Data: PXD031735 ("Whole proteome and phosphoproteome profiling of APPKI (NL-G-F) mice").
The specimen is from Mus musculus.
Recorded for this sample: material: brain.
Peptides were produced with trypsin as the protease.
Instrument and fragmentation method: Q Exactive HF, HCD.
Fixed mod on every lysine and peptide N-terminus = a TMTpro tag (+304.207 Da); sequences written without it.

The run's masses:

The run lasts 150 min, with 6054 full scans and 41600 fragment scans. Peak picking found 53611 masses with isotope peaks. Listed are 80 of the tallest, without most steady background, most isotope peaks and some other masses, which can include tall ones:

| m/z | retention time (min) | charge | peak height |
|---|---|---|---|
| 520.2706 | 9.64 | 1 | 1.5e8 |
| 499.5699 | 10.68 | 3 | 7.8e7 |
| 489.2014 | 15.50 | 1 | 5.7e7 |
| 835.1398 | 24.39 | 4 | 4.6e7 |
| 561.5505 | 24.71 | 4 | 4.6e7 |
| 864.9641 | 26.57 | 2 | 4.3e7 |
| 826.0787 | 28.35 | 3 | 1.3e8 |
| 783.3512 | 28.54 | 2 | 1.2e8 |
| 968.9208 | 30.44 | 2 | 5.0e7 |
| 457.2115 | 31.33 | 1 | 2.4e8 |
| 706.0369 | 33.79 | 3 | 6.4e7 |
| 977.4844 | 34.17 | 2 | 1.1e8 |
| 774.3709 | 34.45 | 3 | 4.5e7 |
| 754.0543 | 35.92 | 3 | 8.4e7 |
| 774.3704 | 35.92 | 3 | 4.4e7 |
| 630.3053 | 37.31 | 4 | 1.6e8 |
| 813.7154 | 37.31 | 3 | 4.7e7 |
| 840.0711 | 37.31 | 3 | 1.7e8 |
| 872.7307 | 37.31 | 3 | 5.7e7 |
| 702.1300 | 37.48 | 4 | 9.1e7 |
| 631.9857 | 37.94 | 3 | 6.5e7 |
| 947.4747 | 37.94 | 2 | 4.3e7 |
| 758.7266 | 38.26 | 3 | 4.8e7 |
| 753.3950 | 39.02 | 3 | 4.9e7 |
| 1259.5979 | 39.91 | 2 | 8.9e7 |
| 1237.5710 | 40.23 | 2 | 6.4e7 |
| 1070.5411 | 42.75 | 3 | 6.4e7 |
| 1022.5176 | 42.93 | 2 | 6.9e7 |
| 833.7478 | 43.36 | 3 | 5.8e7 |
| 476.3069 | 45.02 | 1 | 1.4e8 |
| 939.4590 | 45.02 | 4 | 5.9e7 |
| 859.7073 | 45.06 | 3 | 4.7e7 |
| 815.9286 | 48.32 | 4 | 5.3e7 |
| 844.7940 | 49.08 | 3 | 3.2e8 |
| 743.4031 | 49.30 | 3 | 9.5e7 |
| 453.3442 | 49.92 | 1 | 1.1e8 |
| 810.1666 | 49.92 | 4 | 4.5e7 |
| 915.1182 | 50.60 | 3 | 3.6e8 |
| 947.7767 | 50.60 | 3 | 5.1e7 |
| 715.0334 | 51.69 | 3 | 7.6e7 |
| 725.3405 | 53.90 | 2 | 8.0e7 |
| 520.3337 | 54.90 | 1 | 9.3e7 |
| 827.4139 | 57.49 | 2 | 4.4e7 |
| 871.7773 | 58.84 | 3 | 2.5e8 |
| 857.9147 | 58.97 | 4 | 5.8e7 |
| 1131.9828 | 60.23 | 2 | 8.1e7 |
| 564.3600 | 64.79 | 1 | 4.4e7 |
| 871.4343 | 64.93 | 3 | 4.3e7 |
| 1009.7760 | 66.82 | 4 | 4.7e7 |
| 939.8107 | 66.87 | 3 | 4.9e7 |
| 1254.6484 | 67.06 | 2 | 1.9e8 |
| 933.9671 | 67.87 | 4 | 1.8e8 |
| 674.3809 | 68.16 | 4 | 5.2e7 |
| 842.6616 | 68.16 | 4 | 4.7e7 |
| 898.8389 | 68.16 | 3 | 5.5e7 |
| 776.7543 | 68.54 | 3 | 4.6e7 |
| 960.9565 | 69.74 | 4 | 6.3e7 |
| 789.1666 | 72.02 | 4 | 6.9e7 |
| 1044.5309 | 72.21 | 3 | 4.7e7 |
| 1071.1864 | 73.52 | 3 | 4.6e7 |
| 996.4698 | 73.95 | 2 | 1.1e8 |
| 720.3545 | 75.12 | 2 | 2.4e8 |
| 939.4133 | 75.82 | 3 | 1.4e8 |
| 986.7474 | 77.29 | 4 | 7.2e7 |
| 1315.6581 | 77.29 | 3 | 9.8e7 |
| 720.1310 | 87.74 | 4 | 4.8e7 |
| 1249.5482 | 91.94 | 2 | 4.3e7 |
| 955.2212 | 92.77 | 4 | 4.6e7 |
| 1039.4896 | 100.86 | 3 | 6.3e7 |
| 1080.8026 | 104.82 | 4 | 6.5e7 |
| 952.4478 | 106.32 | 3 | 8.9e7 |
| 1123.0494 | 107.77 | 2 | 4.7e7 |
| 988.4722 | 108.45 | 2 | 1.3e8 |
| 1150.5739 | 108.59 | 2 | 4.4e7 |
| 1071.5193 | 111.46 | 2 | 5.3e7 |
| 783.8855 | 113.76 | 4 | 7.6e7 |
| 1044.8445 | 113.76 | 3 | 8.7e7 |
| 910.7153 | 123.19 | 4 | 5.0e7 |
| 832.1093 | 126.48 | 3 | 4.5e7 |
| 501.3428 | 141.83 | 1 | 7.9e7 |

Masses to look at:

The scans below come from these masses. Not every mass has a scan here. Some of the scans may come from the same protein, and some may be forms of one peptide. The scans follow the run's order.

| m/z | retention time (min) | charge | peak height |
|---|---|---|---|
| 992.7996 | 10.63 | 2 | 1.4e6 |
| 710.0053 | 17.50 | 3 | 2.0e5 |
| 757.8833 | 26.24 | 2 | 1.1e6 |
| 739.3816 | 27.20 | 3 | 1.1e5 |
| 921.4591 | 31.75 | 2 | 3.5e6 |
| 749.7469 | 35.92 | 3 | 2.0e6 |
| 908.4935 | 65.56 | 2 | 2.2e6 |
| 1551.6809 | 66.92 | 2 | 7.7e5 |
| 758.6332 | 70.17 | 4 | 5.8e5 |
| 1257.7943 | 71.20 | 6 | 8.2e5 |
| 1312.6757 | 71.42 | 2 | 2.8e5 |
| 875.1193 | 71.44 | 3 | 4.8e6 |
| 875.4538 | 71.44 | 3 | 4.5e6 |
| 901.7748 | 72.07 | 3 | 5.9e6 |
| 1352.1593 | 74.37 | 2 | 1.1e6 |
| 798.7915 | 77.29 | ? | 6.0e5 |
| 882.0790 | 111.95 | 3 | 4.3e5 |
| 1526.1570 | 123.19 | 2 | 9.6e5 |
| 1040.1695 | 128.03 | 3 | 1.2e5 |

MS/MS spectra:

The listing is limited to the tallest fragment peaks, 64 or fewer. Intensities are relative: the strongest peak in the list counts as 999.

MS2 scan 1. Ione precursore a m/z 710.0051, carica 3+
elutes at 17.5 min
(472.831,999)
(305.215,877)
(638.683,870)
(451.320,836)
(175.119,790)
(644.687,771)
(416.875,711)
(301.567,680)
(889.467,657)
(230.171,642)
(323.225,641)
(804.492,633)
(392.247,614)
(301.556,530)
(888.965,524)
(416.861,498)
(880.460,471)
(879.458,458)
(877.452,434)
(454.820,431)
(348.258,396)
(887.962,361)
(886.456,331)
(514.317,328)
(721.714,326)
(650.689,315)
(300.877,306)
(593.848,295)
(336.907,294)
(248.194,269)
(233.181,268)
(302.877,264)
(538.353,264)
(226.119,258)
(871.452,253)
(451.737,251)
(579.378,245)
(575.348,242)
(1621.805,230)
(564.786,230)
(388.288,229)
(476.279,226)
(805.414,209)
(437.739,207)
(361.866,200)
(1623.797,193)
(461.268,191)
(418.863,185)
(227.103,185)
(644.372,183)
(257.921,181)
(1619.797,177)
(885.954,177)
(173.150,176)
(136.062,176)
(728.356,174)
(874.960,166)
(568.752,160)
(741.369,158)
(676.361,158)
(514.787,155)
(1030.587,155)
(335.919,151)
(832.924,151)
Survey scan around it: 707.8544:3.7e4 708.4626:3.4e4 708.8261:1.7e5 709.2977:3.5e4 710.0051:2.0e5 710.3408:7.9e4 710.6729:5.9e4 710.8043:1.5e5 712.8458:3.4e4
Assignment: SS[Phospho]S[Phospho]SERPEPQQK
Chance of being right: 40%
Not ruled out: SS[Phospho]SS[Phospho]ERPEPQQK, probability 25%; SSS[Phospho]S[Phospho]ERPEPQQK, probability 20%; anything else, probability 15%
Ion assignments (top candidate):
m/z 305.22: intact tag
m/z 392.25: b1
m/z 451.32: y1
m/z 461.27: b2-H3PO4
m/z 579.38: y2
m/z 593.85: y7++
m/z 804.49: y4
m/z 1030.59: y6

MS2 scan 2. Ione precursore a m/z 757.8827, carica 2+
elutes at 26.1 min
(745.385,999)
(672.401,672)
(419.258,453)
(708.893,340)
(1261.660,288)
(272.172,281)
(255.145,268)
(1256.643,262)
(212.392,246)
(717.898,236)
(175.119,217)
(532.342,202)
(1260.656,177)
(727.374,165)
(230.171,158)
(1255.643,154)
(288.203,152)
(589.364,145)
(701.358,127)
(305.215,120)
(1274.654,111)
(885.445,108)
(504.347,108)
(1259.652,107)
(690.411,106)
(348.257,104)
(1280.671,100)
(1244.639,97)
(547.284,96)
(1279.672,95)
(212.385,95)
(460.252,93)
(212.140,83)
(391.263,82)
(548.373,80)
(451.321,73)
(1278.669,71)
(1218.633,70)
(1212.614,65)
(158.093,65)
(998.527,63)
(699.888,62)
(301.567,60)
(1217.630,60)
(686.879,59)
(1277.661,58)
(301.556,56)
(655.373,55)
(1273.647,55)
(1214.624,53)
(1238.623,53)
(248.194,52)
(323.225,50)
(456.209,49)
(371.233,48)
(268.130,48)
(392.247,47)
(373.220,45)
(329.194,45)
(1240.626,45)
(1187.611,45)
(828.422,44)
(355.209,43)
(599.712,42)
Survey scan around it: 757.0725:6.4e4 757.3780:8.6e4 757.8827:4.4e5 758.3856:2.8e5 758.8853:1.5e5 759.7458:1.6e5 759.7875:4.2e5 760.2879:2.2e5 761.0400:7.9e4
Assignment: NLGT[Phospho]PTSSTPR
Chance of being right: 90%
Not ruled out: NLGTPT[Phospho]SSTPR, probability 5%
Ion assignments (top candidate):
m/z 158.09: y1-NH3
m/z 175.12: y1
m/z 255.15: y2-NH3
m/z 272.17: y2
m/z 305.22: intact tag
m/z 355.21: y3-H2O
m/z 373.22: y3
m/z 391.26: a1
m/z 419.26: b1
m/z 460.25: y4
m/z 504.35: a2
m/z 532.34: b2
m/z 547.28: y5
m/z 589.36: b3
m/z 672.40: b4-H3PO4
m/z 708.89: precursor-H3PO4++
m/z 727.37: y7-H2O
m/z 745.39: y7
m/z 828.42: y8-H3PO4
m/z 885.45: y9-H3PO4
m/z 998.53: y10-H3PO4

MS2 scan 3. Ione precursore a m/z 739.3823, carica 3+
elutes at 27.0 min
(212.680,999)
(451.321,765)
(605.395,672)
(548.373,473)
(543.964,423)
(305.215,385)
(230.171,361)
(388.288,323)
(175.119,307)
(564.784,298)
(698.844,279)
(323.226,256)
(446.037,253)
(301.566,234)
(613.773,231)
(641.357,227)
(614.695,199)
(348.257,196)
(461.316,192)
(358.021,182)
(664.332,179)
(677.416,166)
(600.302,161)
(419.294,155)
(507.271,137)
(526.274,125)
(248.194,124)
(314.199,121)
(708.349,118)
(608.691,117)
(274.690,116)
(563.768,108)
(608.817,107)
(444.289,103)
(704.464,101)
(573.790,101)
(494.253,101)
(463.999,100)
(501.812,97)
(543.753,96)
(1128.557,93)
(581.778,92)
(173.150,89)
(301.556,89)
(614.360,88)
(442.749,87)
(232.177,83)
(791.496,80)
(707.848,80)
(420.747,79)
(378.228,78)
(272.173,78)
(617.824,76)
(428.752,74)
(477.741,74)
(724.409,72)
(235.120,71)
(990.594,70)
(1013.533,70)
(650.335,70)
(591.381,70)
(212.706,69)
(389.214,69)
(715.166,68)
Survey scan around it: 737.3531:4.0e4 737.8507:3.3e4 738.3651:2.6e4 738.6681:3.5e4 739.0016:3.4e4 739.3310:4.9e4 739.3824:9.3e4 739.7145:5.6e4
Assignment: RPS[Phospho]QEEDAQSVGPK
Chance of being right: 99%
Not ruled out: none found
Ion assignments:
m/z 274.69: y2++
m/z 305.22: intact tag
m/z 314.20: b3-H3PO4++
m/z 378.23: b4-H3PO4++
m/z 442.75: b5-H3PO4++
m/z 451.32: y1
m/z 461.32: b1
m/z 507.27: b6-H3PO4++
m/z 548.37: y2
m/z 564.78: b7-H3PO4++
m/z 600.30: b8-H3PO4++
m/z 605.40: y3
m/z 613.77: b7++
m/z 664.33: b9-H3PO4++
m/z 704.46: y4
m/z 707.85: b10-H3PO4++
m/z 708.35: b10-H3PO4++ 13C
m/z 791.50: y5
m/z 990.59: y7
m/z 1013.53: b6-H3PO4
m/z 1128.56: b7-H3PO4

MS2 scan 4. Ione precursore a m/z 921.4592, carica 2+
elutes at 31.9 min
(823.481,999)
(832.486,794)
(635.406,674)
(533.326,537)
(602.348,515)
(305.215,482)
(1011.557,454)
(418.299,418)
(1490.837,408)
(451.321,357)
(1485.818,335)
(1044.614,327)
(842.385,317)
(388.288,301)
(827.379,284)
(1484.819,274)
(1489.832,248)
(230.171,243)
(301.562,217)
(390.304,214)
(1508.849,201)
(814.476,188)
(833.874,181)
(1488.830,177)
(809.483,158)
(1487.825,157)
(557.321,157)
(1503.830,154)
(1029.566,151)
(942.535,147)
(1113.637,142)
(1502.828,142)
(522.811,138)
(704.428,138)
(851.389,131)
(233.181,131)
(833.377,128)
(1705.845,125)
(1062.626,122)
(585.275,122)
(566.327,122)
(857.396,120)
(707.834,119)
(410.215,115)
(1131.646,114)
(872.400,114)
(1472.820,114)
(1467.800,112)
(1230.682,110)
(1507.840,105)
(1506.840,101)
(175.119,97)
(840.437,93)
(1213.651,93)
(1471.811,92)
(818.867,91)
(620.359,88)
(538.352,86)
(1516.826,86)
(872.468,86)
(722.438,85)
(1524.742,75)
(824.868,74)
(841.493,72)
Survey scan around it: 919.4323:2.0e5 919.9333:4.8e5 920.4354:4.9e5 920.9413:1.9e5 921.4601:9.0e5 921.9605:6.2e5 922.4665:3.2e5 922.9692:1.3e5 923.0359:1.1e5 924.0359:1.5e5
Assignment: LDS[Phospho]PSRS[Phospho]PSK
Chance of being right: 65%
Not ruled out: LDS[Phospho]PS[Phospho]RSPSK, probability 30%
Ion assignments (top candidate):
m/z 305.22: intact tag
m/z 390.30: a1
m/z 418.30: b1
m/z 451.32: y1
m/z 522.81: y7-H3PO4++
m/z 533.33: b2
m/z 538.35: y2
m/z 602.35: b3-H3PO4
m/z 635.41: y3
m/z 704.43: y4-H3PO4
m/z 872.47: precursor-H3PO4++
m/z 942.54: b6-H3PO4
m/z 1044.61: y7-H3PO4

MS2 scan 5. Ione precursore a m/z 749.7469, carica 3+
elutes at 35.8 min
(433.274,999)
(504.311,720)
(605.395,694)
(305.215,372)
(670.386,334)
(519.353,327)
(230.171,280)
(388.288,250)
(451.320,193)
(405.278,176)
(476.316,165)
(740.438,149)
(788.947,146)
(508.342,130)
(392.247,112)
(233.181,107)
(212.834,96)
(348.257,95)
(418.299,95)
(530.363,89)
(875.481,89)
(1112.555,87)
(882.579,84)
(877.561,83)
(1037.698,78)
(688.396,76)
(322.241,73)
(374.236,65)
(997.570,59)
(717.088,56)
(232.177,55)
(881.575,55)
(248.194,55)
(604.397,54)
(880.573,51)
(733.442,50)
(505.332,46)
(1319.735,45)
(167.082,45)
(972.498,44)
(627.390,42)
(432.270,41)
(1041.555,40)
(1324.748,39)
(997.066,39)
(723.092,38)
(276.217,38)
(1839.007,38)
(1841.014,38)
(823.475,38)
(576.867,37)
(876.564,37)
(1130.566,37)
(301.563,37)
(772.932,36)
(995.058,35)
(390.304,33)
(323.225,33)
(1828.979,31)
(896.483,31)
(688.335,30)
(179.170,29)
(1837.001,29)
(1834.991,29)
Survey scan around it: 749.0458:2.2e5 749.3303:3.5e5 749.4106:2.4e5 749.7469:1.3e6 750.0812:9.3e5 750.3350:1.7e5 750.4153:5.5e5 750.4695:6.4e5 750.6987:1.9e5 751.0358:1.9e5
Assignment: QAPS[Phospho]PETDKPGK
Chance of being right: 99%
Not ruled out: none found
Ion assignments:
m/z 305.22: intact tag
m/z 405.28: a1
m/z 433.27: b1
m/z 451.32: y1
m/z 476.32: a2
m/z 504.31: b2
m/z 508.34: y2
m/z 519.35: y4++
m/z 530.36: internal-KP
m/z 576.87: y5++
m/z 605.40: y3
m/z 627.39: y6++
m/z 670.39: b4-H3PO4
m/z 717.09: precursor-H3PO4+++
m/z 740.44: y8++
m/z 772.93: b9-H3PO4++
m/z 823.48: y10-H3PO4++
m/z 875.48: internal-PETDK
m/z 896.48: b6-H3PO4
m/z 1037.70: y4
m/z 1112.56: b8-H3PO4

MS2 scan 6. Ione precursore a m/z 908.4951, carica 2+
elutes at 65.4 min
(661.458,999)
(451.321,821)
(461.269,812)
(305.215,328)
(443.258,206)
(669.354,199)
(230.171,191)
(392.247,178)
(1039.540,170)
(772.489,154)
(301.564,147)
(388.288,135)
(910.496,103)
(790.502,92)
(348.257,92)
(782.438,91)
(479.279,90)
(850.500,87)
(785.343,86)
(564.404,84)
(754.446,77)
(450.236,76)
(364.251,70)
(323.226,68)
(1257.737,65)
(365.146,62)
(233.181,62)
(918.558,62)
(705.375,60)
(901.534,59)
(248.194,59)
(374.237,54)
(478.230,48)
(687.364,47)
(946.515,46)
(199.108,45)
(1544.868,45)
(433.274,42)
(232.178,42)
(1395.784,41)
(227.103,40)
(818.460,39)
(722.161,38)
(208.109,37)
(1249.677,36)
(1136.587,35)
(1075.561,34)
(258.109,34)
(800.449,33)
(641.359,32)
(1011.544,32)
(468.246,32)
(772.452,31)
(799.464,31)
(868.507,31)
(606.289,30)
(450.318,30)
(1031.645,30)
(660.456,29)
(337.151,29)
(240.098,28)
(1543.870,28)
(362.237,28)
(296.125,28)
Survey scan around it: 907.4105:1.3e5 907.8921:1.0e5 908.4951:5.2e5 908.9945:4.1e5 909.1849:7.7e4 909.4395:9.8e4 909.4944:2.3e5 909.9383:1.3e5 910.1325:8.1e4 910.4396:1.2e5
Assignment: SS[Phospho]PEIQEPIK
Chance of being right: 98%
Not ruled out: none found
Ion assignments:
m/z 199.11: internal-PE-CO
m/z 227.10: internal-PE
m/z 240.10: internal-QE-H2O
m/z 258.11: internal-QE
m/z 305.22: intact tag
m/z 364.25: a1
m/z 392.25: b1
m/z 451.32: y1
m/z 461.27: b2-H3PO4
m/z 468.25: internal-PEIQ
m/z 564.40: y2
m/z 661.46: y3
m/z 687.36: b4-H3PO4
m/z 772.49: y4-H2O
m/z 785.34: b4
m/z 790.50: y4
m/z 800.45: b5-H3PO4
m/z 901.53: y5-NH3
m/z 918.56: y5
m/z 1031.65: y6
m/z 1257.74: y8

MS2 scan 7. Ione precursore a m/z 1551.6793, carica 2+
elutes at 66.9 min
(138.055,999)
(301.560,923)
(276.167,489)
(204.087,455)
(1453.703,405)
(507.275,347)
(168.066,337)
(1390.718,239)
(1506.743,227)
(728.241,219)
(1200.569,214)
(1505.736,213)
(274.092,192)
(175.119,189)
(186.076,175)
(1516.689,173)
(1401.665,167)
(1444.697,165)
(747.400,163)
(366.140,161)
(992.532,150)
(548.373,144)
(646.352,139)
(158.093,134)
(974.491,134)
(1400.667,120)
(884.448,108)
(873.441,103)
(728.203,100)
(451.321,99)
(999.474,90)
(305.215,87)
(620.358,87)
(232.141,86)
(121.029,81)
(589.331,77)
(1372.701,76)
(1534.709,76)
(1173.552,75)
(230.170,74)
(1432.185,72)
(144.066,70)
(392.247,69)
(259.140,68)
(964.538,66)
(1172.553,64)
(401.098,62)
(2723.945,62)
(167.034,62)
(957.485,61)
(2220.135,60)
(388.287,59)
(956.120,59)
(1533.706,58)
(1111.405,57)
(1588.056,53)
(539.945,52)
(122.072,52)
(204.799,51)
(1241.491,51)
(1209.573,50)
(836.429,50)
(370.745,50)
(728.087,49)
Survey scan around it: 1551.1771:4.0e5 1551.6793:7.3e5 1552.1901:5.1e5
Assignment: SDISERPSVDDVES[Phospho]ETGS[Phospho]TGALETR at M+1
Chance of being right: 65%
Not ruled out: SDISERPS[Phospho]VDDVESETGS[Phospho]TGALETR at M+1, probability 20%; SDISERPSVDDVES[Phospho]ET[Phospho]GSTGALETR at M+1, probability 5%
Ion assignments (top candidate):
m/z 158.09: y1-NH3
m/z 175.12: y1
m/z 259.14: y2-NH3
m/z 276.17: y2
m/z 305.22: intact tag
m/z 392.25: b1
m/z 507.28: b2
m/z 589.33: y5
m/z 620.36: b3
m/z 646.35: y6
m/z 747.40: y7
m/z 836.43: b5
m/z 873.44: y9-H3PO4
m/z 964.54: a6
m/z 974.49: y10-H3PO4
m/z 992.53: b6
m/z 1372.70: b10-H2O
m/z 1390.72: b10
m/z 1505.74: b11
m/z 1506.74: b11 13C

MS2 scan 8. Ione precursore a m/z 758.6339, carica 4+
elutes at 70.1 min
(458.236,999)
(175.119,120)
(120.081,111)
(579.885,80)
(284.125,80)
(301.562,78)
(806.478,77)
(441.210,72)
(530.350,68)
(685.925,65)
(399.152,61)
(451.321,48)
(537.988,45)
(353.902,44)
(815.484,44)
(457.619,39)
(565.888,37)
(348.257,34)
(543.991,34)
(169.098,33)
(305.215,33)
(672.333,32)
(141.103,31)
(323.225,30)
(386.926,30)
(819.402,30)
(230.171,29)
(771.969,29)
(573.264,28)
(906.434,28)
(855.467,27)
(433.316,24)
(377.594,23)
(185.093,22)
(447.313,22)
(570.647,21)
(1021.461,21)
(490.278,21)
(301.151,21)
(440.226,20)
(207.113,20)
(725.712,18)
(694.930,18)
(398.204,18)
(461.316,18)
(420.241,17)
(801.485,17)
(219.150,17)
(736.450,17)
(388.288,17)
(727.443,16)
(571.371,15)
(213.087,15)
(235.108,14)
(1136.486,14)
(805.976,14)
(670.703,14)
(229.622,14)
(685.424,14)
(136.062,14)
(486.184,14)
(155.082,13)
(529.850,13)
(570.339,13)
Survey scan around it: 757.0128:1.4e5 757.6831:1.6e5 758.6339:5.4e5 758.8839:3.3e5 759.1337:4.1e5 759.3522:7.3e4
Assignment: RKPS[Phospho]VPDTASPADDSFVDPGER
Chance of being right: 99%
Not ruled out: none found
Ion assignments:
m/z 120.08: immonium F
m/z 141.10: internal-PA-CO
m/z 155.08: internal-PG
m/z 169.10: internal-PA
m/z 175.12: y1
m/z 185.09: internal-SP
m/z 207.11: internal-SF-CO
m/z 213.09: internal-PD
m/z 229.62: y4++
m/z 235.11: internal-SF
m/z 284.13: internal-PAD
m/z 305.22: intact tag
m/z 399.15: internal-PADD
m/z 440.23: y4-H2O
m/z 441.21: y4-NH3
m/z 447.31: b2++
m/z 458.24: y4
m/z 461.32: b1
m/z 486.18: internal-PADDS
m/z 490.28: b7+++
m/z 530.35: b4-H3PO4++
m/z 570.34: b4-H2O++
m/z 573.26: y5
m/z 579.89: b5-H3PO4++
m/z 672.33: y6
m/z 685.93: b7-H3PO4++
m/z 736.45: b8-H3PO4++
m/z 771.97: b9-H3PO4++
m/z 815.48: b10-H3PO4++
m/z 819.40: y7
m/z 855.47: b10-H2O++
m/z 906.43: y8
m/z 1021.46: y9
m/z 1136.49: y10

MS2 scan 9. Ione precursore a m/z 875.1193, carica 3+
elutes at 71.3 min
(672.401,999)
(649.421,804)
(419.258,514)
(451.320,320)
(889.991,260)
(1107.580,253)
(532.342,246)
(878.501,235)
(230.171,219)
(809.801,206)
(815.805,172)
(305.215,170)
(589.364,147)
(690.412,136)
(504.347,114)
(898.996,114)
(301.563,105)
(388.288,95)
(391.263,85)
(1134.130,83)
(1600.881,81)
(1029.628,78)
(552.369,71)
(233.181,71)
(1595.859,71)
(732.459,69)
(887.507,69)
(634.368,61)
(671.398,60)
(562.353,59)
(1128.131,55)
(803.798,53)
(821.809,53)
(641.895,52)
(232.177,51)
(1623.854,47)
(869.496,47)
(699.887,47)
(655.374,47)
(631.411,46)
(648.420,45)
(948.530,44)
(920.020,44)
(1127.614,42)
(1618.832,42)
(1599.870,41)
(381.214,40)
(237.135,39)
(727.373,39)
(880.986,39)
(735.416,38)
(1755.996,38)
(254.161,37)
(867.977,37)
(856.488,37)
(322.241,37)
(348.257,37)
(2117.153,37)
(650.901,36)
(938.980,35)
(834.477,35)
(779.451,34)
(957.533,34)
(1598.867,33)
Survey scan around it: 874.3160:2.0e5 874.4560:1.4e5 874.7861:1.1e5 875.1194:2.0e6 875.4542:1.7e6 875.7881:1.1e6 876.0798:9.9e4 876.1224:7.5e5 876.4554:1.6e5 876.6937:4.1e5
Against scan 2, the neutral mass is about 1108.59 Da heavier. Shared peaks include scan 2's b1, b2 and b3.
Assignment: NLGT[Phospho]PTSSTPRPSIT[Phospho]PTK
Chance of being right: 75%
Not ruled out: NLGTPT[Phospho]SSTPRPSIT[Phospho]PTK, probability 15%
Ion assignments (top candidate):
m/z 254.16: internal-PR
m/z 305.22: intact tag
m/z 391.26: a1
m/z 419.26: b1
m/z 451.32: y1
m/z 504.35: a2
m/z 532.34: b2
m/z 552.37: y2
m/z 589.36: b3
m/z 631.41: y3-H2O
m/z 641.90: y9-H3PO4++
m/z 649.42: y3
m/z 672.40: b4-H3PO4
m/z 699.89: b11-H3PO4++
m/z 732.46: y4-H3PO4
m/z 779.45: y12-H3PO4++
m/z 878.50: y14-H3PO4++
m/z 938.98: b15-H3PO4++
m/z 957.53: b7-H3PO4
m/z 1029.63: y7-H3PO4
m/z 1127.61: y7
m/z 1756.00: y14-H3PO4

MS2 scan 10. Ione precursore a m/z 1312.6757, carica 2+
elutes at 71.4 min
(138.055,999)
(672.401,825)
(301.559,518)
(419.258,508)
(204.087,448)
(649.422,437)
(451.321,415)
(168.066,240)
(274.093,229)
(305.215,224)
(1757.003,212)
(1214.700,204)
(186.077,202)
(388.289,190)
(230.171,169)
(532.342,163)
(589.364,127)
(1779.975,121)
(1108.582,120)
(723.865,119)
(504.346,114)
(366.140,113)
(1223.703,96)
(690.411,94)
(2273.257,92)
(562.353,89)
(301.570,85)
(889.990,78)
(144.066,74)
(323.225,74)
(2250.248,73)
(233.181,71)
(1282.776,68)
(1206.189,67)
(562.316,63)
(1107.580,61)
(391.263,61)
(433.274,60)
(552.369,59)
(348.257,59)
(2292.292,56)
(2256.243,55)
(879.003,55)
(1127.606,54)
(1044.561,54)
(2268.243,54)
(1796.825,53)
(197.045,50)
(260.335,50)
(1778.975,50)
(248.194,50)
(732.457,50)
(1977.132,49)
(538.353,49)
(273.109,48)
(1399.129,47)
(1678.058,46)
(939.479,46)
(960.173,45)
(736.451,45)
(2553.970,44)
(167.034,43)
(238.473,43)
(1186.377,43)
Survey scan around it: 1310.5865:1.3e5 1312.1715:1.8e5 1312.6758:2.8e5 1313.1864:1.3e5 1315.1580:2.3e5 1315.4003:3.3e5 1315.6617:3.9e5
Assignment: NLGTPTSST[Phospho]PRPSIT[Phospho]PTK at M+1
Chance of being right: 45%
Not ruled out: NLGTPT[Phospho]SSTPRPSIT[Phospho]PTK at M+1, probability 15%; NLGTPTSS[Phospho]TPRPSIT[Phospho]PTK at M+1, probability 15%; NLGTPTS[Phospho]STPRPSIT[Phospho]PTK at M+1, probability 10%; anything else, probability 15%
Ion assignments (top candidate):
m/z 305.22: intact tag
m/z 391.26: a1
m/z 419.26: b1
m/z 451.32: y1
m/z 504.35: a2
m/z 532.34: b2
m/z 552.37: y2
m/z 589.36: b3
m/z 649.42: y3
m/z 672.40: b4-H2O
m/z 690.41: b4
m/z 732.46: y4-H3PO4
m/z 1044.56: b8-H2O
m/z 1127.61: y7
m/z 1282.78: y9-H3PO4

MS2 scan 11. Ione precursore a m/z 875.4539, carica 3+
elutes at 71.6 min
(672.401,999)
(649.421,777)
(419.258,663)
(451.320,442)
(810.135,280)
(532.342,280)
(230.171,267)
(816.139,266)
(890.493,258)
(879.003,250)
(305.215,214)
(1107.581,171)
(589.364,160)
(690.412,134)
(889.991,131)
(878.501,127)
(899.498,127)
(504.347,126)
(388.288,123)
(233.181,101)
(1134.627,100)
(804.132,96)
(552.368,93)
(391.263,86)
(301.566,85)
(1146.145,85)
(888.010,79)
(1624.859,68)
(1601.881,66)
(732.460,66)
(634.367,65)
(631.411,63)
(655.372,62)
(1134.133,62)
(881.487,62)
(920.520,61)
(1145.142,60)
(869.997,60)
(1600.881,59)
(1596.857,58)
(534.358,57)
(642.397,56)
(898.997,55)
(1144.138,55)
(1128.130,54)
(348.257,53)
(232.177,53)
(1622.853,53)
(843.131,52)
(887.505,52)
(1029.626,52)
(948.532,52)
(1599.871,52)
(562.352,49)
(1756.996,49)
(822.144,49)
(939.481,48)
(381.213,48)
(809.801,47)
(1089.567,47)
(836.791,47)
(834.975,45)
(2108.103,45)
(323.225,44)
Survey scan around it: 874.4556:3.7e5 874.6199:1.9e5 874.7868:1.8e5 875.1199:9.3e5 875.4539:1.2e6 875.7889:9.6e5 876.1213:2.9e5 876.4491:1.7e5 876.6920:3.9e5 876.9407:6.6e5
Assignment: NLGTPTSST[Phospho]PRPSIT[Phospho]PTK at M+1
Chance of being right: 25%
Not ruled out: NLGT[Phospho]PTSSTPRPSIT[Phospho]PTK at M+1, probability 25%; NLGTPTS[Phospho]STPRPSIT[Phospho]PTK at M+1, probability 15%; NLGTPT[Phospho]SSTPRPSIT[Phospho]PTK at M+1, probability 10%; anything else, probability 25%
Ion assignments (top candidate):
m/z 305.22: intact tag
m/z 391.26: a1
m/z 419.26: b1
m/z 451.32: y1
m/z 504.35: a2
m/z 532.34: b2
m/z 534.36: y2-H2O
m/z 552.37: y2
m/z 589.36: b3
m/z 631.41: y3-H2O
m/z 649.42: y3
m/z 672.40: b4-H2O
m/z 690.41: b4
m/z 732.46: y4-H3PO4
m/z 1029.63: y7-H3PO4

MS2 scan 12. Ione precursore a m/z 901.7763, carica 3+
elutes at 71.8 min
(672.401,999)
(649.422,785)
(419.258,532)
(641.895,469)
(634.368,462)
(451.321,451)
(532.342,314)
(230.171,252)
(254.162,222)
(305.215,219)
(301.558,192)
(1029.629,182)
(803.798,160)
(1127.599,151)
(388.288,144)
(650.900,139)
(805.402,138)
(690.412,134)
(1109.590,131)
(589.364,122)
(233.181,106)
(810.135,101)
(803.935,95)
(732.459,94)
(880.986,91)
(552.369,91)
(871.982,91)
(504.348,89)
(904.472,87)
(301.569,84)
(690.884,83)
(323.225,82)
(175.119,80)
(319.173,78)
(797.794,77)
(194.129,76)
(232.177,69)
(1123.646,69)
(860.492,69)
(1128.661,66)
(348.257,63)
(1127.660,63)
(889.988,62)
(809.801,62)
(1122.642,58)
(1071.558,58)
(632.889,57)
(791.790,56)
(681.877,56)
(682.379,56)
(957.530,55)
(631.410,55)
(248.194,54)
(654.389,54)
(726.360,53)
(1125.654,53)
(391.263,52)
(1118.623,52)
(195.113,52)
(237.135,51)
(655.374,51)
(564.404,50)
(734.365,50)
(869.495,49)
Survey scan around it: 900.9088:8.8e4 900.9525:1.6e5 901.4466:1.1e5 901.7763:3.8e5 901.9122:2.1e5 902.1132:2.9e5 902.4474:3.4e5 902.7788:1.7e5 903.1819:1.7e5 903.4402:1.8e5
Assignment: NLGTPTS[Phospho]ST[Phospho]PRPSIT[Phospho]PTK
Chance of being right: 40%
Not ruled out: NLGTPT[Phospho]SST[Phospho]PRPSIT[Phospho]PTK, probability 25%; NLGTPTSS[Phospho]T[Phospho]PRPSIT[Phospho]PTK, probability 15%; NLGT[Phospho]PTSST[Phospho]PRPSIT[Phospho]PTK, probability 5%; anything else, probability 15%
Ion assignments (top candidate):
m/z 254.16: internal-PR
m/z 305.22: intact tag
m/z 391.26: a1
m/z 419.26: b1
m/z 451.32: y1
m/z 504.35: a2
m/z 532.34: b2
m/z 552.37: y2
m/z 589.36: b3
m/z 631.41: y3-H2O
m/z 641.90: y9-H3PO4++
m/z 649.42: y3
m/z 672.40: b4-H2O
m/z 681.88: y9-H2O++
m/z 682.38: y9-H2O++ 13C
m/z 690.41: b4
m/z 690.88: y9++
m/z 732.46: y4-H3PO4
m/z 957.53: b7-H3PO4
m/z 1029.63: y7-H3PO4
m/z 1109.59: y7-H2O
m/z 1127.60: y7

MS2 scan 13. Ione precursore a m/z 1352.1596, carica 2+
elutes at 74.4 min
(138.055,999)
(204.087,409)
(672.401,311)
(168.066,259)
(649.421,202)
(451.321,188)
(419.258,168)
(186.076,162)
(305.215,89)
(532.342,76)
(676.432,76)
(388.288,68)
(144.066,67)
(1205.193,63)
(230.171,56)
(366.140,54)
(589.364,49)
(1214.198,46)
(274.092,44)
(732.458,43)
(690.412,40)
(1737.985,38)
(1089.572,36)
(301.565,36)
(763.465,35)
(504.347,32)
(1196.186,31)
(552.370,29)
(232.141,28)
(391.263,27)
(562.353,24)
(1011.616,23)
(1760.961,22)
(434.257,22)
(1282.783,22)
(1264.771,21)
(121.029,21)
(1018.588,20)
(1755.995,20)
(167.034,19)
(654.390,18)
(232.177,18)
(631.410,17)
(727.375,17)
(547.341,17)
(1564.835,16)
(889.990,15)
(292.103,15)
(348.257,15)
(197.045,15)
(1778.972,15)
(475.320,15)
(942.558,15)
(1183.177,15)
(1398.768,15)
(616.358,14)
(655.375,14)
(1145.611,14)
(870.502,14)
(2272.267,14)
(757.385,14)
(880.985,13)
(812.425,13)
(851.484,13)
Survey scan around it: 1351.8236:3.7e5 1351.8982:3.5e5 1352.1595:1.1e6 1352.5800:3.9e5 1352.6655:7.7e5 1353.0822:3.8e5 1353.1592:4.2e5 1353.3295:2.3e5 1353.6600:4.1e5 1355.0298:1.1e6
Assignment: NLGTPT[Phospho]SSTPRPS[Phospho]IT[Phospho]PTK
Chance of being right: 20%
Not ruled out: NLGTPTSST[Phospho]PRPS[Phospho]IT[Phospho]PTK, probability 20%; NLGTPTS[Phospho]STPRPS[Phospho]IT[Phospho]PTK, probability 10%; NLGTPTSS[Phospho]TPRPS[Phospho]IT[Phospho]PTK, probability 10%; anything else, probability 40%
Ion assignments (top candidate):
m/z 305.22: intact tag
m/z 391.26: a1
m/z 419.26: b1
m/z 451.32: y1
m/z 504.35: a2
m/z 532.34: b2
m/z 552.37: y2
m/z 589.36: b3
m/z 631.41: y3-H2O
m/z 649.42: y3
m/z 672.40: b4-H2O
m/z 690.41: b4
m/z 732.46: y4-H3PO4
m/z 812.43: y4-H2O
m/z 870.50: b6-H3PO4
m/z 1145.61: b9-H3PO4
m/z 1398.77: b11-H3PO4

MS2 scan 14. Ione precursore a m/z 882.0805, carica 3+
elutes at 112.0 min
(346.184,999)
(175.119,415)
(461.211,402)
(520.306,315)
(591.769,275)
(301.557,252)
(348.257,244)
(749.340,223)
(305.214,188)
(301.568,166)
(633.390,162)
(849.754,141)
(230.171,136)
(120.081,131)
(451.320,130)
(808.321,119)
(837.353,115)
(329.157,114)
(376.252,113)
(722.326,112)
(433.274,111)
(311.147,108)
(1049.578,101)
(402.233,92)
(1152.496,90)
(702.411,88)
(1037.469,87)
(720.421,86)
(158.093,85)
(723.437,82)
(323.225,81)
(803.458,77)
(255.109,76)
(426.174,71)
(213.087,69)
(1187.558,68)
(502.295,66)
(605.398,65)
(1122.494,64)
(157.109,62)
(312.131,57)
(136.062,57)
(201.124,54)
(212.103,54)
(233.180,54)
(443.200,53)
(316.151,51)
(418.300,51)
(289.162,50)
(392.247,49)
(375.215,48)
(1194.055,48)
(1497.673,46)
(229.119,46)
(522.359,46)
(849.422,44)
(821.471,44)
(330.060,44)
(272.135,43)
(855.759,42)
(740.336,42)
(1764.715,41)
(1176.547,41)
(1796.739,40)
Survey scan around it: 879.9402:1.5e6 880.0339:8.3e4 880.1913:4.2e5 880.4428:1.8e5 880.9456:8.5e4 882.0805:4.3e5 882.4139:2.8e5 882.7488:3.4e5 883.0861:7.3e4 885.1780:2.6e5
Assignment: AGSISTLDSLDFARYS[Phospho]DDGNR
Chance of being right: 98%
Not ruled out: none found
Ion assignments:
m/z 120.08: immonium F
m/z 157.11: y1-H2O
m/z 158.09: y1-NH3
m/z 175.12: y1
m/z 201.12: internal-SI
m/z 229.12: internal-LD
m/z 272.14: y2-NH3
m/z 289.16: y2
m/z 305.21: intact tag
m/z 316.15: internal-LDS
m/z 329.16: y3-NH3
m/z 346.18: y3
m/z 348.26: a1
m/z 375.22: internal-FAR
m/z 376.25: b1
m/z 433.27: b2
m/z 443.20: y4-H2O
m/z 461.21: y4
m/z 502.30: b3-H2O
m/z 520.31: b3
m/z 591.77: y10-H3PO4++
m/z 605.40: a4
m/z 633.39: b4
m/z 702.41: b5-H2O
m/z 720.42: b5
m/z 749.34: y13-H3PO4++
m/z 803.46: b6-H2O
m/z 808.32: y7-H3PO4
m/z 821.47: b6
m/z 849.42: precursor-H3PO4+++
m/z 1049.58: b8
m/z 1497.67: y13-H3PO4

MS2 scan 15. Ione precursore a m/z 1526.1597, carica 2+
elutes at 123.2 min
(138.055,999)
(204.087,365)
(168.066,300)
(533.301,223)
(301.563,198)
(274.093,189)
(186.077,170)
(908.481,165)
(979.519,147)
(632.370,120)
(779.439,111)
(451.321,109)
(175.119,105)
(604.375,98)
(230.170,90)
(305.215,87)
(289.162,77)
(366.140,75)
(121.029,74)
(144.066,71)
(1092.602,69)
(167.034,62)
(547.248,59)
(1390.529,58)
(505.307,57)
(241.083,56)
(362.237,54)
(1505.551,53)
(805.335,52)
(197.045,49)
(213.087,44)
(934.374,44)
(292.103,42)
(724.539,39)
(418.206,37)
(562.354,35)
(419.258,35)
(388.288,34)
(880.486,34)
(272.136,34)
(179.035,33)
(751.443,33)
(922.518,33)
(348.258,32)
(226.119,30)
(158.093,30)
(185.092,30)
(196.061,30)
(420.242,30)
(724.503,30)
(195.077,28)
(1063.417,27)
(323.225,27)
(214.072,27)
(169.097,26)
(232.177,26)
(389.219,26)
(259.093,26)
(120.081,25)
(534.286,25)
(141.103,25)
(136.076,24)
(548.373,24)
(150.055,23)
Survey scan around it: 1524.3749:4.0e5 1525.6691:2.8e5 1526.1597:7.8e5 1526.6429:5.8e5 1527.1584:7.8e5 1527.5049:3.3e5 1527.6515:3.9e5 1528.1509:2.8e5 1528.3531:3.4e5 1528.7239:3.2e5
Assignment: GGNVFEALIQDDS[Phospho]EEEEEEEENR
Chance of being right: 99%
Not ruled out: none found
Ion assignments:
m/z 120.08: immonium F
m/z 158.09: y1-NH3
m/z 175.12: y1
m/z 272.14: y2-NH3
m/z 289.16: y2
m/z 305.22: intact tag
m/z 362.24: b1
m/z 418.21: y3
m/z 419.26: b2
m/z 505.31: a3
m/z 533.30: b3
m/z 547.25: y4
m/z 604.38: a4
m/z 632.37: b4
m/z 751.44: a5
m/z 779.44: b5
m/z 805.34: y6
m/z 880.49: a6
m/z 908.48: b6
m/z 934.37: y7
m/z 979.52: b7
m/z 1063.42: y8
m/z 1092.60: b8
m/z 1390.53: y11-H3PO4
m/z 1505.55: y12-H3PO4

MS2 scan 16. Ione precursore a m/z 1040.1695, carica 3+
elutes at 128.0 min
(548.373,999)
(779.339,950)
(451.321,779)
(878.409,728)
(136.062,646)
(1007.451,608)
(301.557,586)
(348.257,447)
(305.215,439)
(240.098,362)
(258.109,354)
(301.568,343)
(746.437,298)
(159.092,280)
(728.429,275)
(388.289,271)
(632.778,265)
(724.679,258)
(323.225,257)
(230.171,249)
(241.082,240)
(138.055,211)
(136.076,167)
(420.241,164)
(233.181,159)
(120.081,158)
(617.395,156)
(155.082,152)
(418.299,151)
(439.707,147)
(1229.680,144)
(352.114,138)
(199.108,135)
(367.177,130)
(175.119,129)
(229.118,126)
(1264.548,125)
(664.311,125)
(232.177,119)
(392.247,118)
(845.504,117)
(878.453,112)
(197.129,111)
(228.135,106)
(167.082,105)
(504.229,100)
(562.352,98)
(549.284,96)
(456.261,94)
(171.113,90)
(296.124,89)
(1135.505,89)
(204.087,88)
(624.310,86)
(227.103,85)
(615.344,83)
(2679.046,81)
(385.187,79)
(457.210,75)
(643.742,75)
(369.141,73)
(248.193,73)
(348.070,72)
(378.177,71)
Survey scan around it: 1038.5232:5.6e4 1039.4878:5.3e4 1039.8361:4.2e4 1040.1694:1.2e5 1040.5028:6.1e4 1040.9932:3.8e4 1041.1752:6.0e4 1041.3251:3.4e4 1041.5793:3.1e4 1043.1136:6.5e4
Assignment: DEDDVEQELANLDPTWVES[Phospho]PK at M+1
Chance of being right: 99%
Not ruled out: none found
Ion assignments:
m/z 159.09: immonium W
m/z 171.11: internal-PT-CO
m/z 199.11: internal-PT
m/z 228.14: internal-NL
m/z 229.12: internal-VE
m/z 240.10: internal-EQ-H2O
m/z 258.11: internal-EQ
m/z 305.22: intact tag
m/z 367.18: internal-PTW-H2O
m/z 385.19: internal-PTW
m/z 392.25: a1
m/z 420.24: b1
m/z 451.32: y1
m/z 548.37: y2
m/z 549.28: b2
m/z 615.34: y8-H3PO4++
m/z 617.40: y3-H3PO4
m/z 664.31: b3
m/z 746.44: y4-H3PO4
m/z 779.34: b4
m/z 845.50: y5-H3PO4
m/z 878.41: b5
m/z 1007.45: b6
m/z 1135.51: b7
m/z 1229.68: y8-H3PO4
m/z 1264.55: b8

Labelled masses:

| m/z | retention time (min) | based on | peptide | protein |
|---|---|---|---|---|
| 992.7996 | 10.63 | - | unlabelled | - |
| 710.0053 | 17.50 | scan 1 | SS[Phospho]S[Phospho]SERPEPQQK (site uncertain) | Srpk2 |
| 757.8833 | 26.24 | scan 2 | NLGT[Phospho]PTSSTPR (site uncertain) | C2cd2l |
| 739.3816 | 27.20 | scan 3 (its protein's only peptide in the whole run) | RPS[Phospho]QEEDAQSVGPK | Cry1 (rests on one peptide) |
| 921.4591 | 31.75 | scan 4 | LDS[Phospho]PSRS[Phospho]PSK (site uncertain) | C2cd2l |
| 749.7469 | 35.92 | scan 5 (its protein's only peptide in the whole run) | QAPS[Phospho]PETDKPGK | Gorab (rests on one peptide) |
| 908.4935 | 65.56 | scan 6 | SS[Phospho]PEIQEPIK | Relch |
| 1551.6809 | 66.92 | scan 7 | SDISERPSVDDVES[Phospho]ETGS[Phospho]TGALETR at M+1 (site uncertain) | C2cd2l |
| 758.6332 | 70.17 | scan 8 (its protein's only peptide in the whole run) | RKPS[Phospho]VPDTASPADDSFVDPGER | Nck1 (rests on one peptide) |
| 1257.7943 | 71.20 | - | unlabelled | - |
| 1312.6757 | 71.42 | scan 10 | NLGTPTSST[Phospho]PRPSIT[Phospho]PTK at M+1 (site uncertain) | C2cd2l |
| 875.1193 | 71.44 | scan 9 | NLGT[Phospho]PTSSTPRPSIT[Phospho]PTK (site uncertain) | C2cd2l |
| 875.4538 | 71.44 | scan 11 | NLGTPTSST[Phospho]PRPSIT[Phospho]PTK at M+1 (only a guess) | C2cd2l, if the peptide is right |
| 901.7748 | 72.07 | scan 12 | NLGTPTS[Phospho]ST[Phospho]PRPSIT[Phospho]PTK (site uncertain) | C2cd2l |
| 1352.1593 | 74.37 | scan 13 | NLGTPT[Phospho]SSTPRPS[Phospho]IT[Phospho]PTK (only a guess) | C2cd2l, if the peptide is right |
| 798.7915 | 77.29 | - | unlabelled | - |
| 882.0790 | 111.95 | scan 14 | AGSISTLDSLDFARYS[Phospho]DDGNR | Relch |
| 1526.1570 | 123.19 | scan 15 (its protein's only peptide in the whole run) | GGNVFEALIQDDS[Phospho]EEEEEEEENR | Abcf1 (rests on one peptide) |
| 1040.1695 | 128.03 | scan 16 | DEDDVEQELANLDPTWVES[Phospho]PK at M+1 | Srpk2 |

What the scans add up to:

- Scans 1 and 16: 2 peptides of SRSF protein kinase 2 (Srpk2, O54781). These scans cover residues 8-19 and 360-380 of its 681 residues.
- Scans 2, 4, 7, 9, 10 and 12: 4 peptides of Phospholipid transfer protein C2CD2L (C2cd2l, Q80X80). These scans cover residues 414-431, 462-471 and 606-630 of its 706 residues. Scans 11 and 13 may belong here too.
- Scans 6 and 14: 2 peptides of RAB11-binding protein RELCH (Relch, Q148V7). These scans cover residues 178-198 and 243-252 of its 1216 residues.